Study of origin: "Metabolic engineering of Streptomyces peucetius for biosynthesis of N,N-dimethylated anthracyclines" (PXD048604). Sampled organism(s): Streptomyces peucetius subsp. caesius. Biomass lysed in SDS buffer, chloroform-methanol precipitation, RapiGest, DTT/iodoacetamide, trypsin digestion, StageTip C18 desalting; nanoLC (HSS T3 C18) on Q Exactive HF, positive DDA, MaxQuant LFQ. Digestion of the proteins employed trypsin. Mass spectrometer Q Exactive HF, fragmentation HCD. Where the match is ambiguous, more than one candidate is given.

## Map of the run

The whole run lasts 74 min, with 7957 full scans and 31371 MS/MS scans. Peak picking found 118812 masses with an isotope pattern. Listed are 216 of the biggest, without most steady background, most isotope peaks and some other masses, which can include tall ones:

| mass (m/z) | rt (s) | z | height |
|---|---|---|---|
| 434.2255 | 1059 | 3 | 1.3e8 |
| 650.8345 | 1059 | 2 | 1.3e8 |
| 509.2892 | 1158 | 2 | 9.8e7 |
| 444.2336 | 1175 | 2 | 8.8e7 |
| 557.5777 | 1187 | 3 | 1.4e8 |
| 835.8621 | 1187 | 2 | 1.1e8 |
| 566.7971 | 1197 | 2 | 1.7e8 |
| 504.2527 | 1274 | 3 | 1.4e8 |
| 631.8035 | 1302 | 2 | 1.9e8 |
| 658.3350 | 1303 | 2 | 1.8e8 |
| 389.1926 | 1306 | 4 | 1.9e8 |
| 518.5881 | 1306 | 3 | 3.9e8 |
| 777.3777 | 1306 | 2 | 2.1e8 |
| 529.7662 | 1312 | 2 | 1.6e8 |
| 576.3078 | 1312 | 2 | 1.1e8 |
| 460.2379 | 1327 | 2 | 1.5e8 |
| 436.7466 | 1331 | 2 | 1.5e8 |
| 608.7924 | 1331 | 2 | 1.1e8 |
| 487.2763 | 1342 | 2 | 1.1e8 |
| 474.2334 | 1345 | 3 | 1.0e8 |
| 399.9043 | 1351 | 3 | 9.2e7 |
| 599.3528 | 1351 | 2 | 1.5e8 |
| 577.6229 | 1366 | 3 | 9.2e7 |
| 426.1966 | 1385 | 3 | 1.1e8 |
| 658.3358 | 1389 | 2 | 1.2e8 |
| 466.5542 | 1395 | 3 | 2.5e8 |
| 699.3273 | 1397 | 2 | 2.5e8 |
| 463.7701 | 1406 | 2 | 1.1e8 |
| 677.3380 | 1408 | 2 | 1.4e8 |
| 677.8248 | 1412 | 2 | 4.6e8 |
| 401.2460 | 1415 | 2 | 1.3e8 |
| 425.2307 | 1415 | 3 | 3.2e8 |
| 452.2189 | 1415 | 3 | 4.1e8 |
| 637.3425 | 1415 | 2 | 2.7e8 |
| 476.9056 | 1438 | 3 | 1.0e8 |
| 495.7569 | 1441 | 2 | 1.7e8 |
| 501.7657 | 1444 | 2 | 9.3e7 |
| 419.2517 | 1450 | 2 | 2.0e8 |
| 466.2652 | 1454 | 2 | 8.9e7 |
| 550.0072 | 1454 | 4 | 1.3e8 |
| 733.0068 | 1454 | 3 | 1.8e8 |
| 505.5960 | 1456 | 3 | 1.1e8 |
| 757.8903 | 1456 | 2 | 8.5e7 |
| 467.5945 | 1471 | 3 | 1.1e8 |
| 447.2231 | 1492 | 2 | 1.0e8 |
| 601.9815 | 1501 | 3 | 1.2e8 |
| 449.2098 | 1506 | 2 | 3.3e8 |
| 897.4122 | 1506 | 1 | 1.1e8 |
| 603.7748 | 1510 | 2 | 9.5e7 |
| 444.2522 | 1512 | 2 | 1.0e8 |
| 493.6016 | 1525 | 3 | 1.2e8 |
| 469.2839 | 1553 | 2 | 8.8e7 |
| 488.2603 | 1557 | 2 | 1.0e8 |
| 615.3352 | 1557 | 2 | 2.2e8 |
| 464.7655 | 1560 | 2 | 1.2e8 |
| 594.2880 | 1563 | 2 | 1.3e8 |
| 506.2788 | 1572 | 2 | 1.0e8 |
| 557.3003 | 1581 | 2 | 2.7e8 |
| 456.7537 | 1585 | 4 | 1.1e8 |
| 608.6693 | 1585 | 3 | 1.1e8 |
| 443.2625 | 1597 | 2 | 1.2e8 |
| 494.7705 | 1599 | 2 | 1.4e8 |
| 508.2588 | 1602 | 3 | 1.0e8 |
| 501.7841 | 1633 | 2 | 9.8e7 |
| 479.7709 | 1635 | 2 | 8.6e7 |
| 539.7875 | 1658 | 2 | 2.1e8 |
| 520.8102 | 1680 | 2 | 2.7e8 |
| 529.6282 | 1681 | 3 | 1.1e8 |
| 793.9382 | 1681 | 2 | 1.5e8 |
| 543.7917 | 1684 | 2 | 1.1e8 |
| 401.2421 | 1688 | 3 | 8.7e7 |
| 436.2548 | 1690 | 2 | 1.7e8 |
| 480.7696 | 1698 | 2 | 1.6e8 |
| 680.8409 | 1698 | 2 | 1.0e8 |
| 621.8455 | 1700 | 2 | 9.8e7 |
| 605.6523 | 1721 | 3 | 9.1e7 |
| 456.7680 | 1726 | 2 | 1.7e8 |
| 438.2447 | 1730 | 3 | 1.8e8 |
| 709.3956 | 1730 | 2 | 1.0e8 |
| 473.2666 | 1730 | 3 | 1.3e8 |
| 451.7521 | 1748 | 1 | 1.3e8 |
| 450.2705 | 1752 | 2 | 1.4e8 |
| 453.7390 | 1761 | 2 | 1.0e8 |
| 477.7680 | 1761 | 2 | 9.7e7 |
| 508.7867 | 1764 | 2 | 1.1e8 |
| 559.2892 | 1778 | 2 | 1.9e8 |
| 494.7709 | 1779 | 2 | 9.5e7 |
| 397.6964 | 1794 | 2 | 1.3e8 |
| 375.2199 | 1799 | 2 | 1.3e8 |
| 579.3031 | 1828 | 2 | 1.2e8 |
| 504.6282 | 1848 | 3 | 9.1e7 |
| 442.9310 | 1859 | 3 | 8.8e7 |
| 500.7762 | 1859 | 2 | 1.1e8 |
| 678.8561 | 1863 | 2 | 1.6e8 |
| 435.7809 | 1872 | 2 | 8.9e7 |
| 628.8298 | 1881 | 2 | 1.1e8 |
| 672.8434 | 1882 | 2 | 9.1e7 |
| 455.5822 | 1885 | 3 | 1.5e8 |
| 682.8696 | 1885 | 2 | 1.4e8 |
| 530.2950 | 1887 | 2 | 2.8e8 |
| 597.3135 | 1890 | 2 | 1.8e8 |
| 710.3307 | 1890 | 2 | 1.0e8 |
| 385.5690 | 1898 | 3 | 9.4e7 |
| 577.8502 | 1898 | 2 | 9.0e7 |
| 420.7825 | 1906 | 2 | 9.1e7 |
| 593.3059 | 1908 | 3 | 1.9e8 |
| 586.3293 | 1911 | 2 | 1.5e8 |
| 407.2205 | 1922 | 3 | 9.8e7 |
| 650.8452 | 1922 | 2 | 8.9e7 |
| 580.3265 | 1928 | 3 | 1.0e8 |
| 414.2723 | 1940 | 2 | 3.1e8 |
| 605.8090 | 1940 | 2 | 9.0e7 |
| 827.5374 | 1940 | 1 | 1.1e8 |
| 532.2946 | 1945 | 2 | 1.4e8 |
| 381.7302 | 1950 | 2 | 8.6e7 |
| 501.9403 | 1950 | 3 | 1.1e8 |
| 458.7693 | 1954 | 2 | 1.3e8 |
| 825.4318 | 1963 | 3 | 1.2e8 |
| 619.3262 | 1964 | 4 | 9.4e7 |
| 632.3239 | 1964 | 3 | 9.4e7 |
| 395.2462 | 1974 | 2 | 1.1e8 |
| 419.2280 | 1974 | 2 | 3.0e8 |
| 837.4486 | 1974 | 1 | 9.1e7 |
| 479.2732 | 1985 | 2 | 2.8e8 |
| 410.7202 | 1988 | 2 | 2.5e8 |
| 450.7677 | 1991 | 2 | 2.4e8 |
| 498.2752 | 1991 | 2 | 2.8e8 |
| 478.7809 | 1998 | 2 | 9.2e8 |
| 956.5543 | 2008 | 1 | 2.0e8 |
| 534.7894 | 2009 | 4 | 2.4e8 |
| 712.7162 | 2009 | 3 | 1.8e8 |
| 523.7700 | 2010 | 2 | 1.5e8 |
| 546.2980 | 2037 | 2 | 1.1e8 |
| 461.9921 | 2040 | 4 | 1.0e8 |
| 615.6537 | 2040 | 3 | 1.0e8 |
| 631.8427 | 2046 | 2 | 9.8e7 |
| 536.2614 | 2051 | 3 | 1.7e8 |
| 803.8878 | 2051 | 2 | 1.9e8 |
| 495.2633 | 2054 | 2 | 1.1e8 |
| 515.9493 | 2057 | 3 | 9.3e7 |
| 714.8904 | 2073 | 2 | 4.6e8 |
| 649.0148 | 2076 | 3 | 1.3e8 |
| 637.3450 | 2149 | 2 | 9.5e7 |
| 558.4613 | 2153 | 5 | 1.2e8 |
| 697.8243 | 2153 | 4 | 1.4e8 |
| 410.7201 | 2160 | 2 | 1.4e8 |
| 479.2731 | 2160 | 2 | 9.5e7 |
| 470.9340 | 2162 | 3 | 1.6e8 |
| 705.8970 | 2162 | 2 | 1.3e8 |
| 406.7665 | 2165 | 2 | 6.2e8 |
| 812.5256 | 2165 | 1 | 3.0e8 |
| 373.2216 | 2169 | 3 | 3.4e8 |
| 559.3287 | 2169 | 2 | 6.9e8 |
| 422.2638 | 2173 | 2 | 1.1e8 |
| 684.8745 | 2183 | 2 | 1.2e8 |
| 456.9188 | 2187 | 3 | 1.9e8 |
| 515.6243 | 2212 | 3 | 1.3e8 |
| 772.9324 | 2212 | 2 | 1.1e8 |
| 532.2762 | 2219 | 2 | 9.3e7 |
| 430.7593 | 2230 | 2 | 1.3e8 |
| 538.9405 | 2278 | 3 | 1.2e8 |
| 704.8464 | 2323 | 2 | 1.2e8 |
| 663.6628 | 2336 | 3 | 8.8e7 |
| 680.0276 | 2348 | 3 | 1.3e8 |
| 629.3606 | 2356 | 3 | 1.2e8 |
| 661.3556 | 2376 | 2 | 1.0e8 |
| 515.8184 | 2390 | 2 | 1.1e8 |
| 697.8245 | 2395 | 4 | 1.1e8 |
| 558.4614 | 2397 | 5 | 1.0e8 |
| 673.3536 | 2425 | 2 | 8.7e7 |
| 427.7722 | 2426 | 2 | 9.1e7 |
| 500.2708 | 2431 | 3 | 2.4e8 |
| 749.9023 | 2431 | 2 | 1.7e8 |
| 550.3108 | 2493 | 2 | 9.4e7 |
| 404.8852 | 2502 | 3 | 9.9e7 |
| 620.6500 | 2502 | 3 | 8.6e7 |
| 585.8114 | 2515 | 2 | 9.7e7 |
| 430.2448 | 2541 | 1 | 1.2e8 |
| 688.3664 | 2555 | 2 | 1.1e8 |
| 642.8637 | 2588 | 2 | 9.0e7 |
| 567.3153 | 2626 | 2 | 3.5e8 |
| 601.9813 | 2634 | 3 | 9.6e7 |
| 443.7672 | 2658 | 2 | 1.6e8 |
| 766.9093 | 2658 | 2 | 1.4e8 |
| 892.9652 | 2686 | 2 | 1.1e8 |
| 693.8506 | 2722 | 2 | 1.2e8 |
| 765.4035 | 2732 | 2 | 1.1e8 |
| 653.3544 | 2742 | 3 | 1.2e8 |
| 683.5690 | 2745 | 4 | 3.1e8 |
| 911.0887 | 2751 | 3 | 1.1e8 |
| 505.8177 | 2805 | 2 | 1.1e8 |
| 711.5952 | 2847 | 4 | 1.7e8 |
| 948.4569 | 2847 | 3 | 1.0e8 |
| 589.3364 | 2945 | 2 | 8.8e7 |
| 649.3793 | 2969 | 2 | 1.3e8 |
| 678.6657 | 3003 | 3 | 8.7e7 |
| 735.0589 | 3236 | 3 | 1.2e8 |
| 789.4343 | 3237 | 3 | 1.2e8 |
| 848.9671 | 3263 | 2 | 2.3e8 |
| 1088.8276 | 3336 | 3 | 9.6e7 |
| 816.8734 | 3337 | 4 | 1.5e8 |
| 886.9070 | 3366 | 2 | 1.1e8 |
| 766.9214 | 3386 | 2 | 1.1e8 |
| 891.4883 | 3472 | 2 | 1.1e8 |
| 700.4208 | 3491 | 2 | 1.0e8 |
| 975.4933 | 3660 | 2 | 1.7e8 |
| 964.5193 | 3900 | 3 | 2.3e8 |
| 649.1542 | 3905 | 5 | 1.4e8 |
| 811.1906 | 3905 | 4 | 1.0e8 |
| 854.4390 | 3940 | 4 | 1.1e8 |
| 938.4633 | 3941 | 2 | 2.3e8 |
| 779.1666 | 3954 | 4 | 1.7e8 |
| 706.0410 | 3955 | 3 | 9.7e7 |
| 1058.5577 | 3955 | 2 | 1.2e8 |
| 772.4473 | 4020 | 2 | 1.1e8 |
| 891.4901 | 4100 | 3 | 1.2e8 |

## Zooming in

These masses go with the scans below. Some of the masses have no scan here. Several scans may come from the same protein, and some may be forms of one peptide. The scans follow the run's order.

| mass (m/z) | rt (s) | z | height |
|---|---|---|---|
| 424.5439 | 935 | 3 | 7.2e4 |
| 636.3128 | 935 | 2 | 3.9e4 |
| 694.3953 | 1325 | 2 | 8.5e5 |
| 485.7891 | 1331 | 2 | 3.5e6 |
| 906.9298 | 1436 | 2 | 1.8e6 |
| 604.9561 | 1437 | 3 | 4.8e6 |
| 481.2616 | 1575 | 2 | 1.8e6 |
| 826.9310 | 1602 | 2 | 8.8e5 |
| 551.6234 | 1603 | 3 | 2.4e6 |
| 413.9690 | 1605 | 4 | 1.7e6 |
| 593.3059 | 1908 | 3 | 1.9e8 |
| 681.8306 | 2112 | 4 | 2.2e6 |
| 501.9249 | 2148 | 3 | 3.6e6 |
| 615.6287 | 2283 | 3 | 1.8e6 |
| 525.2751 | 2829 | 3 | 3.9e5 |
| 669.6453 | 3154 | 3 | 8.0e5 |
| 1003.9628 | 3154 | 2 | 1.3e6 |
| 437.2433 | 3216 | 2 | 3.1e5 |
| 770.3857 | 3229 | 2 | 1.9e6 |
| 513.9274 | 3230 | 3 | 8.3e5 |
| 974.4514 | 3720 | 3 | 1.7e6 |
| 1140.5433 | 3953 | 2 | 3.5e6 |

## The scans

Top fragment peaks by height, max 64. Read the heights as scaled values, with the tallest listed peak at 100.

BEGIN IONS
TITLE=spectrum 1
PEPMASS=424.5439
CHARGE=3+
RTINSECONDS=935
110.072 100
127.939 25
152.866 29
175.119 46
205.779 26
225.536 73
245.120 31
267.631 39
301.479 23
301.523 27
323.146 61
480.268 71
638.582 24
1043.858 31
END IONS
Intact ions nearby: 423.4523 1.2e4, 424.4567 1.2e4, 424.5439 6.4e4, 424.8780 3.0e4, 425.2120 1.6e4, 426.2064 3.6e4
Assignments: {"175.119": "y1+ +R", "480.268": "y4+ +PAH", "323.146": "b3+ +HGQ", "110.072": "imm. H"}
Suggested sequence: HGQGHQFPAHR (very likely)

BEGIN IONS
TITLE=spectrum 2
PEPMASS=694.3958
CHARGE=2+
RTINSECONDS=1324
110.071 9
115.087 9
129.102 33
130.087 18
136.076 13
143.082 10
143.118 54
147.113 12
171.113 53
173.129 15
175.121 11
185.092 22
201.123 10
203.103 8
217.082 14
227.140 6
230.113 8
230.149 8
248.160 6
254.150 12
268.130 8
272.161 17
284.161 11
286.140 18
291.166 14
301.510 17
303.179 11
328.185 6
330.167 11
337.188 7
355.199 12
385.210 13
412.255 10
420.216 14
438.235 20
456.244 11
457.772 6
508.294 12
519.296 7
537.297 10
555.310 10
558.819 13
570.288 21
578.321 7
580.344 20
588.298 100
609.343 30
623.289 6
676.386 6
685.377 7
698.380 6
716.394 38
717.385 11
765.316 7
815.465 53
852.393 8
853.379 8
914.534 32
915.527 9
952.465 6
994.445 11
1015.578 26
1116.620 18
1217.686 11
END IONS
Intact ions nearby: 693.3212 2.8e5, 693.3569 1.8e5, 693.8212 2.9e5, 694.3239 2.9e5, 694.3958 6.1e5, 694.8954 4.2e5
Assignments: {"147.113": "y1+ +K", "291.166": "y3+ +GS", "420.216": "y4+ +E", "588.298": "y6+ +PA", "716.394": "y7+ +K", "815.465": "y8+ +V", "914.534": "y9+ +V", "457.772": "y9++", "1015.578": "y10+ +T", "508.294": "y10++", "1116.620": "y11+ +T", "558.819": "y11++", "1217.686": "y12+ +T", "609.343": "y12++", "171.113": "b2+ +AV", "272.161": "b3+ +T", "129.102": "y1-H2O+", "130.087": "y1-NH3+", "570.288": "y6-H2O+", "698.380": "y7-H2O+", "254.150": "b3-H2O+", "355.199": "b4-H2O+", "456.244": "b5-H2O+", "555.310": "b6-H2O+", "143.118": "a2+", "173.129": "int(VT-CO)", "185.092": "int(TT-H2O)", "201.123": "int(VT)", "203.103": "int(TT)"}
Suggested sequence: AVTTTVVKPAEGSK (near certain)

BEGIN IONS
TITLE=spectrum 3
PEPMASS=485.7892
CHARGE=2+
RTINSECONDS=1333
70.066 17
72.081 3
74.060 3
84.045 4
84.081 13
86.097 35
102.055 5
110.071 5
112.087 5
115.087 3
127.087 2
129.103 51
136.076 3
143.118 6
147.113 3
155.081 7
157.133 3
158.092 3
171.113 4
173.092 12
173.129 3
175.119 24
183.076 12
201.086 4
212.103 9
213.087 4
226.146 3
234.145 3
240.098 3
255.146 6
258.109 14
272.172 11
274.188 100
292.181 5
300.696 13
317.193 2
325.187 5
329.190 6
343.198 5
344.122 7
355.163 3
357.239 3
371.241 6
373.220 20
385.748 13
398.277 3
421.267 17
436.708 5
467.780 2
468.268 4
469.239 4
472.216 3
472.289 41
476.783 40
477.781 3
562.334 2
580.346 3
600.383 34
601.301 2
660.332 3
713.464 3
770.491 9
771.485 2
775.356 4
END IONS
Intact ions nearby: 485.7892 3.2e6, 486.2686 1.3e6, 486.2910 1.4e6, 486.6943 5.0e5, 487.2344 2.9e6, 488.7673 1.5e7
Assignments: {"175.119": "y1+ +R", "272.172": "y2+ +P", "373.220": "y3+ +T", "472.289": "y4+ +V", "600.383": "y5+ +K", "300.696": "y5++", "713.464": "y6+ +L", "357.239": "y6++", "770.491": "y7+ +G", "385.748": "y7++", "421.267": "y8++ +A", "201.086": "b2+ +EA", "258.109": "b3+ +G", "158.092": "y1-NH3+", "255.146": "y2-NH3+", "292.181": "y5-NH3++", "183.076": "b2-H2O+", "240.098": "b3-H2O+", "580.346": "b6-H2O+", "102.055": "a1+", "173.092": "a2+", "476.783": "parent-H2O++", "143.118": "int(GL-CO)", "171.113": "int(GL)", "398.277": "int(GLKV)", "70.066": "imm. P", "72.081": "imm. V", "74.060": "imm. T", "84.045": "imm. E-H2O", "84.081": "imm. K-NH3", "86.097": "imm. L/I", "112.087": "imm. R-NH3"}
Suggested sequence: EAGLKVTPR (near certain)

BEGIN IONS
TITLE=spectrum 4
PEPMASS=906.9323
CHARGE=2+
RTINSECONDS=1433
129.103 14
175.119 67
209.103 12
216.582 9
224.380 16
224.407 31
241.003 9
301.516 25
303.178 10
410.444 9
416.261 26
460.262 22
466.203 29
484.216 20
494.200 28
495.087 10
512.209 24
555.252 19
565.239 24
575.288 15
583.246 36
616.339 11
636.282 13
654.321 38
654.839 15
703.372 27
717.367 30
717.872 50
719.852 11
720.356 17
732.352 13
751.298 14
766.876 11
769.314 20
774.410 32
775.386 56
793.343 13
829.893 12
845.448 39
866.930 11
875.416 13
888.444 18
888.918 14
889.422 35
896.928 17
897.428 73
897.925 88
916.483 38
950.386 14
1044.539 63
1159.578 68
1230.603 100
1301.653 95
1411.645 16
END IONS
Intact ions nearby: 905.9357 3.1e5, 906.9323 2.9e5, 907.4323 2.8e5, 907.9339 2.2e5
Assignments: {"175.119": "y1+ +R", "303.178": "y2+ +Q", "416.261": "y3+ +L", "616.339": "y5+ +AE", "703.372": "y6+ +S", "774.410": "y7+ +A", "845.448": "y8+ +A", "916.483": "y9+ +A", "1044.539": "y10+ +Q", "1159.578": "y11+ +D", "1230.603": "y12+ +A", "1301.653": "y13+ +A", "719.852": "y14++ +H", "512.209": "b5+", "583.246": "b6+ +A", "769.314": "b8+ +AD", "494.200": "b5-H2O+", "565.239": "b6-H2O+", "636.282": "b7-H2O+", "751.298": "b8-H2O+", "950.386": "b10-H2O+", "484.216": "a5+", "555.252": "a6+", "897.925": "parent-H2O++", "209.103": "int(HA)", "720.356": "y14++ iso1"}
Suggested sequence: EASSHAADQAAASAELQR (near certain)

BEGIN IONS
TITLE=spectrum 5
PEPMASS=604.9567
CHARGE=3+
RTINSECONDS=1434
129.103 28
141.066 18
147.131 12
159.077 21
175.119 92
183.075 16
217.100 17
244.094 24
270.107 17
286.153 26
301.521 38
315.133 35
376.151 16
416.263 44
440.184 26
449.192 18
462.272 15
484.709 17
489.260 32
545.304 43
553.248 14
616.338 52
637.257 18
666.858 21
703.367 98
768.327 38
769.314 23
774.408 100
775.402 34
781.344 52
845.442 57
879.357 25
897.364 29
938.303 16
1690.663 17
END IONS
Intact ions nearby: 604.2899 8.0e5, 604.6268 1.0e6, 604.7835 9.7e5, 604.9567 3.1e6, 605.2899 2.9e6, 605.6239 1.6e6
Same neutral mass as scan 4, at another charge and at about the same time. The peaks in common include scan 4's b8+, y1+, y3+, y5+, y6+, y7+ and y8+.
Assignments: {"175.119": "y1+ +R", "416.263": "y3+ +LQ", "545.304": "y4+ +E", "616.338": "y5+ +A", "703.367": "y6+ +S", "774.408": "y7+ +A", "845.442": "y8+ +A", "769.314": "b8+", "897.364": "b9+ +Q", "449.192": "b9++", "484.709": "b10++ +A", "286.153": "y2-NH3+", "183.075": "b2-H2O+", "270.107": "b3-H2O+", "376.151": "b8-H2O++", "879.357": "b9-H2O+", "440.184": "b9-H2O++", "141.066": "int(AS-H2O)", "159.077": "int(AS)", "244.094": "int(DQ)"}
Suggested sequence: EASSHAADQAAASAELQR (near certain)

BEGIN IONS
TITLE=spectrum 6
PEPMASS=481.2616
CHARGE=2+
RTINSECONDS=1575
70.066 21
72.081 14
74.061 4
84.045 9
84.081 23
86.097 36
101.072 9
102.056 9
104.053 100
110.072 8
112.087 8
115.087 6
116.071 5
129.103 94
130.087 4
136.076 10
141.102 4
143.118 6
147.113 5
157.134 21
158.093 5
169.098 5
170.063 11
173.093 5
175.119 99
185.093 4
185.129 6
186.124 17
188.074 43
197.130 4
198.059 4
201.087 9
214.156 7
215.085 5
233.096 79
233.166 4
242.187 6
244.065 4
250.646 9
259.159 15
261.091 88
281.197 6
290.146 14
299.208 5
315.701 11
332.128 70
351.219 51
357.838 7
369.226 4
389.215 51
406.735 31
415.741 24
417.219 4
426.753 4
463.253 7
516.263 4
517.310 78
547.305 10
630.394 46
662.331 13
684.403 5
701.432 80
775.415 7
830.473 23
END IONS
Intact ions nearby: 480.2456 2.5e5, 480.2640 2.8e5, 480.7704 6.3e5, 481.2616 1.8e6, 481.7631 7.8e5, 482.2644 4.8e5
Assignments: {"175.119": "y1+ +R", "290.146": "y2+ +D", "389.215": "y3+ +V", "517.310": "y4+ +K", "259.159": "y4++", "630.394": "y5+ +L", "315.701": "y5++", "701.432": "y6+ +A", "351.219": "y6++", "830.473": "y7+ +E", "415.741": "y7++", "261.091": "b2+ +ME", "332.128": "b3+ +A", "158.093": "y1-NH3+", "250.646": "y4-NH3++", "684.403": "y6-NH3+", "406.735": "y7-H2O++", "233.096": "a2+", "157.134": "int(AL-CO)", "173.093": "int(EA-CO)", "185.129": "int(AL)", "201.087": "int(EA)", "242.187": "int(LK)", "72.081": "imm. V", "84.045": "imm. E-H2O", "84.081": "imm. K-NH3", "86.097": "imm. L/I", "102.056": "imm. E", "104.053": "imm. M", "112.087": "imm. R-NH3"}
Suggested sequence: MEALKVDR (near certain)

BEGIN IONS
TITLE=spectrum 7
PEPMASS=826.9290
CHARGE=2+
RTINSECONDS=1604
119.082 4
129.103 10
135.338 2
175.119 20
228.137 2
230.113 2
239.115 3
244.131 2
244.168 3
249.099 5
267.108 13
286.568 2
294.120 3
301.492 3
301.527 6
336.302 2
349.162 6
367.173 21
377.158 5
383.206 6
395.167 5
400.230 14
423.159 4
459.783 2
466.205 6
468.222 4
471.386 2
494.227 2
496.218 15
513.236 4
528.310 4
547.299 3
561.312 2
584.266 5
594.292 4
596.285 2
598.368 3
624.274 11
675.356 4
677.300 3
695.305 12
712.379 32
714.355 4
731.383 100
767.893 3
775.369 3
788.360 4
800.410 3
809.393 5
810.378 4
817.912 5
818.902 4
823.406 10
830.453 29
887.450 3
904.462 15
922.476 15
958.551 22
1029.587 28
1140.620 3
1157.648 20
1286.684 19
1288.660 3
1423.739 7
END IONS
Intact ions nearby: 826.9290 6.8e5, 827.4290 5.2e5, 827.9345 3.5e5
Assignments: {"175.119": "y1+ +R", "400.230": "y3+ +PQ", "547.299": "y4+ +F", "731.383": "y6+ +PS", "830.453": "y7+ +V", "958.551": "y8+ +K", "1029.587": "y9+ +A", "1157.648": "y10+ +Q", "1286.684": "y11+ +E", "1423.739": "y12+ +H", "712.379": "y12++", "230.113": "b2+ +TQ", "367.173": "b3+ +H", "496.218": "b4+ +E", "624.274": "b5+ +Q", "695.305": "b6+ +A", "823.406": "b7+ +K", "922.476": "b8+ +V", "383.206": "y3-NH3+", "714.355": "y6-NH3+", "1140.620": "y10-NH3+", "767.893": "y13-NH3++", "349.162": "b3-H2O+", "677.300": "b6-H2O+", "904.462": "b8-H2O+", "468.222": "a4+", "239.115": "int(HE-CO)", "249.099": "int(HE-H2O)", "267.108": "int(HE)", "377.158": "int(QHE-H2O)", "395.167": "int(QHE)", "466.205": "int(HEQA)"}
Suggested sequence: TQHEQAKVPSFPQR (near certain)

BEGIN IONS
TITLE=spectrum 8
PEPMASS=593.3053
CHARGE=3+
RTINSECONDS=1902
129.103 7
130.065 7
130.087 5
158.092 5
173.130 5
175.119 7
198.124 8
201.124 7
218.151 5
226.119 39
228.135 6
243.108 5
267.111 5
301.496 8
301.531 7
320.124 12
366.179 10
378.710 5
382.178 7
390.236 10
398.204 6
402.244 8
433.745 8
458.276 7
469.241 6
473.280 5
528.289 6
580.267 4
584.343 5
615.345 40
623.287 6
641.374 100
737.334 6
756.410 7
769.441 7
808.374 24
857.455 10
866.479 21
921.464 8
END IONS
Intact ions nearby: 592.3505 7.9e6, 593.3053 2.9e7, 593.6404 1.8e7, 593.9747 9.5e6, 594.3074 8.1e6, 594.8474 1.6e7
Assignments: {"218.151": "y2+ +AK", "390.236": "y4+ +TA", "615.345": "y6+ +PQ", "857.455": "y8+ +NQ", "366.179": "b3+ +VEH", "623.287": "b5+ +WA", "737.334": "b6+ +N", "808.374": "b7+ +A", "921.464": "b8+ +L", "129.103": "y1-H2O+", "130.087": "y1-NH3+", "201.124": "a2+", "398.204": "int(PQTA)", "469.241": "int(PQTAA)"}
Suggested sequence: VEHWANALNQPQTAAK (near certain)

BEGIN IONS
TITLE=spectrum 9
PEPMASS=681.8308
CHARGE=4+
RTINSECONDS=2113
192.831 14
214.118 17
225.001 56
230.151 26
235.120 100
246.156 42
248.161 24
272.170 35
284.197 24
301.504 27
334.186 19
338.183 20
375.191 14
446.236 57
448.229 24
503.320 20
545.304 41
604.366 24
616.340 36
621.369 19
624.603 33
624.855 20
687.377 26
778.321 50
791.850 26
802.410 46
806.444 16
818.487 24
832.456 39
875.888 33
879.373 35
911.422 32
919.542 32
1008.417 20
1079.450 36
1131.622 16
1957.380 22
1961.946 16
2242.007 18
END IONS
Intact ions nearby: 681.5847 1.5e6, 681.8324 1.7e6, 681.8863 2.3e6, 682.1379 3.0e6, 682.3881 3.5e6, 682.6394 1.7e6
Assignments: {"246.156": "y2+ +AR", "375.191": "y3+ +E", "446.236": "y4+ +A", "545.304": "y5+ +V", "616.340": "y6+ +A", "687.377": "y7+ +A", "802.410": "y8+ +D", "791.850": "b16++", "875.888": "b18++ +PA", "911.422": "b19++ +A"}
Suggested sequence: TAETSAARHEPDATSGPAAVDAAVAEAR via the M+2 peak (very likely)

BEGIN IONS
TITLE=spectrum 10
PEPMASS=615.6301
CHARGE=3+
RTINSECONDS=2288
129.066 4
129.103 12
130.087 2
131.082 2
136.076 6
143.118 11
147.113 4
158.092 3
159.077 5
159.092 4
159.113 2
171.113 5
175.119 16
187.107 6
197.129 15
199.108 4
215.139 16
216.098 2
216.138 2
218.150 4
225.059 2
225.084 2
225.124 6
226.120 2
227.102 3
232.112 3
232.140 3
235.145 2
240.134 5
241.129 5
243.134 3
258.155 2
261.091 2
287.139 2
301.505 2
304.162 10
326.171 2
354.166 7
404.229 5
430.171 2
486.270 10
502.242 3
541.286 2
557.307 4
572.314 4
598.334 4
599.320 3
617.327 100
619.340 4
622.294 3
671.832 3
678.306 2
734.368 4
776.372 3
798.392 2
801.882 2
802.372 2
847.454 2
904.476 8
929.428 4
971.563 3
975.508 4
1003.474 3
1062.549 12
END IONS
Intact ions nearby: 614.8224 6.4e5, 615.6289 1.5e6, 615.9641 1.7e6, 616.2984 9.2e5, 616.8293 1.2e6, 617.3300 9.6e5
Assignments: {"147.113": "y1+ +K", "218.150": "y2+ +A", "404.229": "y3+ +W", "541.286": "y4+ +H", "798.392": "y6+ +EQ", "929.428": "y7+ +M", "622.294": "y10++ +GEK", "671.832": "y11++ +V", "801.882": "y13++ +EM", "243.134": "b2+ +EI", "129.103": "y1-H2O+", "130.087": "y1-NH3+", "225.124": "b2-H2O+", "354.166": "b3-H2O+", "215.139": "a2+", "159.092": "imm. W"}
Suggested sequence: EIEMVGEKMEQHWAK (near certain)

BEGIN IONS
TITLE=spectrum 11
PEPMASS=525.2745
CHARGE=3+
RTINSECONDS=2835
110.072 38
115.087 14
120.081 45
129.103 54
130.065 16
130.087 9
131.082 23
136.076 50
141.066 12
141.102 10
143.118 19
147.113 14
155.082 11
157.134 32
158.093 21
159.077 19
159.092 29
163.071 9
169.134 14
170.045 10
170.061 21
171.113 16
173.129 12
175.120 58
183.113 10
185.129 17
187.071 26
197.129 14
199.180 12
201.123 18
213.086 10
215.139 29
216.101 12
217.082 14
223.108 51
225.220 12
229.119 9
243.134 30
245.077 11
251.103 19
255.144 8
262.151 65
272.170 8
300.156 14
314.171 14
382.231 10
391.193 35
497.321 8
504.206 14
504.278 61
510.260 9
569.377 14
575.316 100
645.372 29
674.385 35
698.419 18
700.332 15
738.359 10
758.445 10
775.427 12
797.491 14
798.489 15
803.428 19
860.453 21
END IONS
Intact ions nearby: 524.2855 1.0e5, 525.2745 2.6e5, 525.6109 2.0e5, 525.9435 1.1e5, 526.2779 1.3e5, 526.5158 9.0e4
Assignments: {"175.120": "y1+ +R", "262.151": "y2+ +S", "391.193": "y3+ +E", "504.278": "y4+ +L", "575.316": "y5+ +A", "674.385": "y6+ +V", "803.428": "y7+ +E", "860.453": "y8+ +G", "243.134": "b2+ +LE", "314.171": "b3+ +A", "158.093": "y1-NH3+", "215.139": "a2+", "300.156": "int(ELG)"}
Suggested sequence: LEAASELGEVALESR (near certain)

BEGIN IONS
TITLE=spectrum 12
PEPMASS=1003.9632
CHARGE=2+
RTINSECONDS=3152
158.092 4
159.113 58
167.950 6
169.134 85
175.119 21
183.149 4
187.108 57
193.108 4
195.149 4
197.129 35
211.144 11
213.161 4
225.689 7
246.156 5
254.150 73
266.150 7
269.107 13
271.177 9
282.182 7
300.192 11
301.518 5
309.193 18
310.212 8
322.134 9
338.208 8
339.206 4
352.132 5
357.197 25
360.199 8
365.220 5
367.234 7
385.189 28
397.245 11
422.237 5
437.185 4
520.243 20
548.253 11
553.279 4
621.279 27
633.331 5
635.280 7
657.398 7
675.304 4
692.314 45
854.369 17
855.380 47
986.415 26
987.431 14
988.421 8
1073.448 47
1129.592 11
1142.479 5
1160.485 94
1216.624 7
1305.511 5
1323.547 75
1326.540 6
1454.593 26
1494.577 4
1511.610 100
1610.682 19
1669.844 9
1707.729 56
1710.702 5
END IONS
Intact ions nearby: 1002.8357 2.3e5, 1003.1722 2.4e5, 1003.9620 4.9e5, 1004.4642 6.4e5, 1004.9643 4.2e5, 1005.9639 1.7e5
Assignments: {"175.119": "y1+ +R", "246.156": "y2+ +A", "360.199": "y3+ +N", "621.279": "y5+ +TC(cam)", "692.314": "y6+ +A", "855.380": "y7+ +Y", "986.415": "y8+ +M", "1073.448": "y9+ +S", "1160.485": "y10+ +S", "1323.547": "y11+ +Y", "1454.593": "y12+ +M", "1511.610": "y13+ +G", "1610.682": "y14+ +V", "1707.729": "y15+ +P", "854.369": "y15++", "187.108": "b2+ +SV", "300.192": "b3+ +L", "397.245": "b4+ +P", "158.092": "y1-NH3+", "1142.479": "y10-H2O+", "1494.577": "y13-NH3+", "282.182": "b3-H2O+", "159.113": "a2+", "169.134": "int(PV-CO)", "183.149": "int(LP-CO)", "197.129": "int(PV)", "211.144": "int(LP)", "213.161": "int(VL)", "254.150": "int(PVG)", "310.212": "int(VLP)", "352.132": "int(GMY)", "367.234": "int(LPVG)", "385.189": "int(PVGM)", "548.253": "int(PVGMY)"}
Suggested sequence: SVLPVGMYSSMYATC(cam)NAR (near certain)

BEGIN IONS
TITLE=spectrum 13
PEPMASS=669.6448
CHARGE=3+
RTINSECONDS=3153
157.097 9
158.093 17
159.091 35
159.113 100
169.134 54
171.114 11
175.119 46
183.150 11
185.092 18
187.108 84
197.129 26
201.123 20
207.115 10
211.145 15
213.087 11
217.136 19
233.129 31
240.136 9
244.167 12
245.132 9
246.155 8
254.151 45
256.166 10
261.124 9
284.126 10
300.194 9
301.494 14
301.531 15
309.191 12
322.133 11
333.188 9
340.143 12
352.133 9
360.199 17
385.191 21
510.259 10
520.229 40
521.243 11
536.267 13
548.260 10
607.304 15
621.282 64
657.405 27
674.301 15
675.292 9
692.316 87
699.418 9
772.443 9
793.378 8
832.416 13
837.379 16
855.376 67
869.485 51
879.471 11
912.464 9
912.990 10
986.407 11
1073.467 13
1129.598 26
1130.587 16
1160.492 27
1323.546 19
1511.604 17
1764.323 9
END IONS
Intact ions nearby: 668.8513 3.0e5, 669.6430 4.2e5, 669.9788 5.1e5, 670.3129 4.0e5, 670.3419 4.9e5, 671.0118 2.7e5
The same neutral mass as scan 12, in a different charge state and at about the same time. The peaks in common include scan 12's y5+, y6+, y7+, y8+, y9+, y10+, y11+ and y13+.
Assignments: {"175.119": "y1+ +R", "246.155": "y2+ +A", "360.199": "y3+ +N", "520.229": "y4+ +C(cam)", "621.282": "y5+ +T", "692.316": "y6+ +A", "855.376": "y7+ +Y", "986.407": "y8+ +M", "1073.467": "y9+ +S", "1160.492": "y10+ +S", "1323.546": "y11+ +Y", "1511.604": "y13+ +GM", "187.108": "b2+ +SV", "300.194": "b3+ +L", "158.093": "y1-NH3+", "674.301": "y6-H2O+", "675.292": "y6-NH3+", "837.379": "y7-H2O+", "159.113": "a2+", "157.097": "int(VG)", "169.134": "int(PV-CO)", "183.150": "int(LP-CO)", "197.129": "int(PV)", "211.145": "int(LP)", "254.151": "int(PVG)", "352.133": "int(GMY)", "385.191": "int(PVGM)"}
Suggested sequence: SVLPVGMYSSMYATC(cam)NAR (near certain)

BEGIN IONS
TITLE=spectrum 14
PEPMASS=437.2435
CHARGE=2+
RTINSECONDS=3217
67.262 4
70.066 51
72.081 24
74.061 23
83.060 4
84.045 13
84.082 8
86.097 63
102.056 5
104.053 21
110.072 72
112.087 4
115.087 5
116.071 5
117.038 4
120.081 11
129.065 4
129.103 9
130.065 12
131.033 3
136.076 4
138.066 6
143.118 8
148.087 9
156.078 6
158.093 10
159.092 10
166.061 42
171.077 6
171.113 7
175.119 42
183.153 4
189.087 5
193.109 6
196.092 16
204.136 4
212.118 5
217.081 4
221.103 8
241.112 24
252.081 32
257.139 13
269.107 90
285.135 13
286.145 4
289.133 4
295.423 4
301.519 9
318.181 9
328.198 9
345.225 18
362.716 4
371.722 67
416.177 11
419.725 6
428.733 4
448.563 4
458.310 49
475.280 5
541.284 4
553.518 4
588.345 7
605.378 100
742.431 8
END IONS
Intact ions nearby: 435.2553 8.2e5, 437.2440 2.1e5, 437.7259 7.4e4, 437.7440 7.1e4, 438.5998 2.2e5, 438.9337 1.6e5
Assignments: {"175.119": "y1+ +R", "345.225": "y3+ +GL", "458.310": "y4+ +L", "605.378": "y5+ +F", "742.431": "y6+ +H", "371.722": "y6++", "269.107": "b2+ +MH", "416.177": "b3+ +F", "158.093": "y1-NH3+", "328.198": "y3-NH3+", "241.112": "a2+", "428.733": "parent-NH3++", "143.118": "int(LG-CO)", "171.113": "int(LG)", "257.139": "int(HF-CO)", "285.135": "int(HF)", "318.181": "int(FLG)", "86.097": "imm. L/I", "104.053": "imm. M", "110.072": "imm. H", "112.087": "imm. R-NH3", "120.081": "imm. F"}
Suggested sequence: MHFLGLR (near certain)

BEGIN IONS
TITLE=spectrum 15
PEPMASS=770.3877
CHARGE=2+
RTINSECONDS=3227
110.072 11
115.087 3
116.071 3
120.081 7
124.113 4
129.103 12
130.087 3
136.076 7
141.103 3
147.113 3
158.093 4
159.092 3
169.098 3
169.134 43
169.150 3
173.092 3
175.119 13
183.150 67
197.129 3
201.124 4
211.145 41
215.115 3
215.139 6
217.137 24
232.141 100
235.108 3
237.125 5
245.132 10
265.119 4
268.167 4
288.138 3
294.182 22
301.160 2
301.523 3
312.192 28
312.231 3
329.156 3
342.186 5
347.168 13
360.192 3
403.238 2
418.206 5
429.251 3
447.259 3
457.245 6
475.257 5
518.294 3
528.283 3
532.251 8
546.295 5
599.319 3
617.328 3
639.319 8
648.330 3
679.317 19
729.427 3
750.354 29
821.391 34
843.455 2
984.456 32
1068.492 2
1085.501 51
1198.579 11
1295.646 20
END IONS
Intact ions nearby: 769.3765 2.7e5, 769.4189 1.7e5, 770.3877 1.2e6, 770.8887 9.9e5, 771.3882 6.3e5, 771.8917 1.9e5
Assignments: {"175.119": "y1+ +R", "232.141": "y2+ +G", "347.168": "y3+ +N(deam)", "418.206": "y4+ +A", "532.251": "y5+ +N", "679.317": "y6+ +F", "750.354": "y7+ +A", "821.391": "y8+ +A", "984.456": "y9+ +Y", "1085.501": "y10+ +T", "1198.579": "y11+ +L", "1295.646": "y12+ +P", "648.330": "y12++", "245.132": "b2+ +LM", "342.186": "b3+ +P", "158.093": "y1-NH3+", "215.115": "y2-NH3+", "329.156": "y3-H2O+", "639.319": "y12-H2O++", "217.137": "a2+", "183.150": "int(PL-CO)", "197.129": "int(LT-H2O)", "211.145": "int(PL)", "215.139": "int(LT)", "235.108": "int(YA)", "237.125": "int(TY-CO)", "265.119": "int(TY)", "294.182": "int(PLT-H2O)", "312.192": "int(PLT)", "475.257": "int(PLTY)", "546.295": "int(PLTYA)", "617.328": "int(PLTYAA)", "120.081": "imm. F", "136.076": "imm. Y"}
Suggested sequence: LMPLTYAAFNAN(deam)GR (near certain)

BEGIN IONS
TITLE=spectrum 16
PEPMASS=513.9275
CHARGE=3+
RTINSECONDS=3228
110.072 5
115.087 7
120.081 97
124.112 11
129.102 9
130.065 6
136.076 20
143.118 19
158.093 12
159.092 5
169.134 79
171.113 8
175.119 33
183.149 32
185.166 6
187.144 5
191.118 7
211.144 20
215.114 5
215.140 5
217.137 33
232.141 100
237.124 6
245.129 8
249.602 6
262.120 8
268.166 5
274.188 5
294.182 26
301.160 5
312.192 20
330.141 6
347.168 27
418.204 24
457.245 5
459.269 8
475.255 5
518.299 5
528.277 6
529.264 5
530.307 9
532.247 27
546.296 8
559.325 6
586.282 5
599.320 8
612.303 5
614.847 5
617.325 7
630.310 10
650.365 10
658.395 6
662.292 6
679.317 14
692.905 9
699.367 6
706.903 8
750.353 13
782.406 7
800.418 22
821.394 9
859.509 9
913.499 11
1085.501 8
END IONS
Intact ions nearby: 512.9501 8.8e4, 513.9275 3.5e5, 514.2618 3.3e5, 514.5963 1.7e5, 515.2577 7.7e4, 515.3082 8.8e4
Same neutral mass as scan 15, at another charge and at about the same time. Recurring here: that scan's y2+, y3+, y4+, y5+, y6+, y7+, y8+ and y10+.
Assignments: {"175.119": "y1+ +R", "232.141": "y2+ +G", "347.168": "y3+ +N(deam)", "418.204": "y4+ +A", "532.247": "y5+ +N", "679.317": "y6+ +F", "750.353": "y7+ +A", "821.394": "y8+ +A", "1085.501": "y10+ +TY", "245.129": "b2+ +LM", "158.093": "y1-NH3+", "215.114": "y2-NH3+", "330.141": "y3-NH3+", "662.292": "y6-NH3+", "217.137": "a2+", "183.149": "int(PL-CO)", "187.144": "int(LT-CO)", "211.144": "int(PL)", "215.140": "int(LT)", "262.120": "int(FN)", "294.182": "int(PLT-H2O)", "312.192": "int(PLT)", "475.255": "int(PLTY)", "546.296": "int(PLTYA)", "120.081": "imm. F", "136.076": "imm. Y"}
Suggested sequence: LMPLTYAAFNAN(deam)GR (near certain)

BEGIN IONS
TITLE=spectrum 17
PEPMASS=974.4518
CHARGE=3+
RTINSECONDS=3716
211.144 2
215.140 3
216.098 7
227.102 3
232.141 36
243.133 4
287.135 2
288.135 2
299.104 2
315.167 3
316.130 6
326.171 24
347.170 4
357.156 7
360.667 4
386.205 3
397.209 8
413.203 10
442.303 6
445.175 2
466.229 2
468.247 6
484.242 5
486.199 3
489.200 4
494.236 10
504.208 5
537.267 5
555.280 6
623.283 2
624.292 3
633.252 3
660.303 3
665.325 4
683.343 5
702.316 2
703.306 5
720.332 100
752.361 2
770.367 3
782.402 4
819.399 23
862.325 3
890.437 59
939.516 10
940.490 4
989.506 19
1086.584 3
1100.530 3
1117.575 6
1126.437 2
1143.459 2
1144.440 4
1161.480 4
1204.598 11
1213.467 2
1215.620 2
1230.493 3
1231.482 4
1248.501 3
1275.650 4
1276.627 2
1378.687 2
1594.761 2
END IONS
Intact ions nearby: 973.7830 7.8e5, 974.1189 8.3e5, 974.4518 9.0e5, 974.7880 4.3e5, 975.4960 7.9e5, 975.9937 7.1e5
Assignments: {"232.141": "y2+ +GR", "347.170": "y3+ +D", "494.236": "y4+ +F", "623.283": "y5+ +E", "720.332": "y6+ +P", "360.667": "y6++", "819.399": "y7+ +V", "890.437": "y8+ +A", "989.506": "y9+ +V", "1117.575": "y10+ +Q", "1204.598": "y11+ +S", "504.208": "b4+", "633.252": "b5+ +E", "862.325": "b7+ +ND", "1161.480": "b10+ +EGL", "1248.501": "b11+ +S", "702.316": "y6-H2O+", "703.306": "y6-NH3+", "1100.530": "y10-NH3+", "665.325": "y13-NH3++", "357.156": "b3-H2O+", "486.199": "b4-H2O+", "1143.459": "b10-H2O+", "1144.440": "b10-NH3+", "1230.493": "b11-H2O+", "1231.482": "b11-NH3+", "211.144": "int(PL)", "216.098": "int(SQ)", "227.102": "int(PE)", "287.135": "int(ASQ)", "288.135": "int(TW)", "315.167": "int(SQV)", "316.130": "int(WE)", "326.171": "int(PLD)", "386.205": "int(ASQV)", "397.209": "int(PLDA)", "413.203": "int(SPLD)", "445.175": "int(WEE)", "468.247": "int(PLDAA)", "489.200": "int(PEFD)", "555.280": "int(PLDAAS)", "624.292": "y5+ iso1"}
Suggested sequence: STWEENDEGLSPLDAASQVAVPEFDGR via the M+2 peak (near certain)

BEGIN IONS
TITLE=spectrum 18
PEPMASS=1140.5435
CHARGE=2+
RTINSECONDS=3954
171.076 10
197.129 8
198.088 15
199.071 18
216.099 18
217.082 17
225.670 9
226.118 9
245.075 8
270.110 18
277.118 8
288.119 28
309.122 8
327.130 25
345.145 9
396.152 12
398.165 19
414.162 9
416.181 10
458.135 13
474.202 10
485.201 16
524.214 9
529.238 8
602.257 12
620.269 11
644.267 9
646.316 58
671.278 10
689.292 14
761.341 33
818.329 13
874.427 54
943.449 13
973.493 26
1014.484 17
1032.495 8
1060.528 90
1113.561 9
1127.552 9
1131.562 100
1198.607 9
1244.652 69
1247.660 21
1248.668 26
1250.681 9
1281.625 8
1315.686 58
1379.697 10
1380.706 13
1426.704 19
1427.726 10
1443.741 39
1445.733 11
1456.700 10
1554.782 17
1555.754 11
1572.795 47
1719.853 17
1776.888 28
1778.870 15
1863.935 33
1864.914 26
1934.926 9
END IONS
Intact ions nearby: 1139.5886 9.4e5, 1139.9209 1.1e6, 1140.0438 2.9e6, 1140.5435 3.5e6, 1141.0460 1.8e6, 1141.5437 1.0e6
Assignments: no assignments
Suggested sequence: unassigned

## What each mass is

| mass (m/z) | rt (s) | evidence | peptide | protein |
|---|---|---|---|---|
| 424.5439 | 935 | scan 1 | HGQGHQFPAHR | - |
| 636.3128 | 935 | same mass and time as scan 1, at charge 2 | HGQGHQFPAHR | - |
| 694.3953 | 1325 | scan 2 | AVTTTVVKPAEGSK | - |
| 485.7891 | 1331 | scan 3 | EAGLKVTPR | - |
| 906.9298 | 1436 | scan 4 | EASSHAADQAAASAELQR | - |
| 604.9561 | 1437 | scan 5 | EASSHAADQAAASAELQR | - |
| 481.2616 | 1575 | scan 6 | MEALKVDR | - |
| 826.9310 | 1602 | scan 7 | TQHEQAKVPSFPQR | thyX |
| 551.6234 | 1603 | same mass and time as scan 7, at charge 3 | TQHEQAKVPSFPQR | thyX |
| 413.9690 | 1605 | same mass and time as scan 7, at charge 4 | TQHEQAKVPSFPQR | thyX |
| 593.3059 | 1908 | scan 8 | VEHWANALNQPQTAAK | - |
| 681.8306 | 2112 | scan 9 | TAETSAARHEPDATSGPAAVDAAVAEAR via the M+2 peak | - |
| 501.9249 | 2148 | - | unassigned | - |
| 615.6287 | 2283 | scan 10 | EIEMVGEKMEQHWAK | thyX |
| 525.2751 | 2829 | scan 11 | LEAASELGEVALESR | - |
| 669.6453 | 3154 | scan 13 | SVLPVGMYSSMYATC(cam)NAR | thyX |
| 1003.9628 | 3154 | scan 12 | SVLPVGMYSSMYATC(cam)NAR | thyX |
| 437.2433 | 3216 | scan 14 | MHFLGLR | thyX |
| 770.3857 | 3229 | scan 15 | LMPLTYAAFNAN(deam)GR | thyX |
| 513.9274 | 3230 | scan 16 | LMPLTYAAFNAN(deam)GR | thyX |
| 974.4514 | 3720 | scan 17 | STWEENDEGLSPLDAASQVAVPEFDGR via the M+2 peak | - |
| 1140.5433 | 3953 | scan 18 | unassigned | - |

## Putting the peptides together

- Scans 7, 10, 12, 13, 14, 15 and 16: 5 peptides of Flavin-dependent thymidylate synthase (thyX, A0ABY6IF17). These scans cover residues 174-191 and 194-243 of its 246 residues.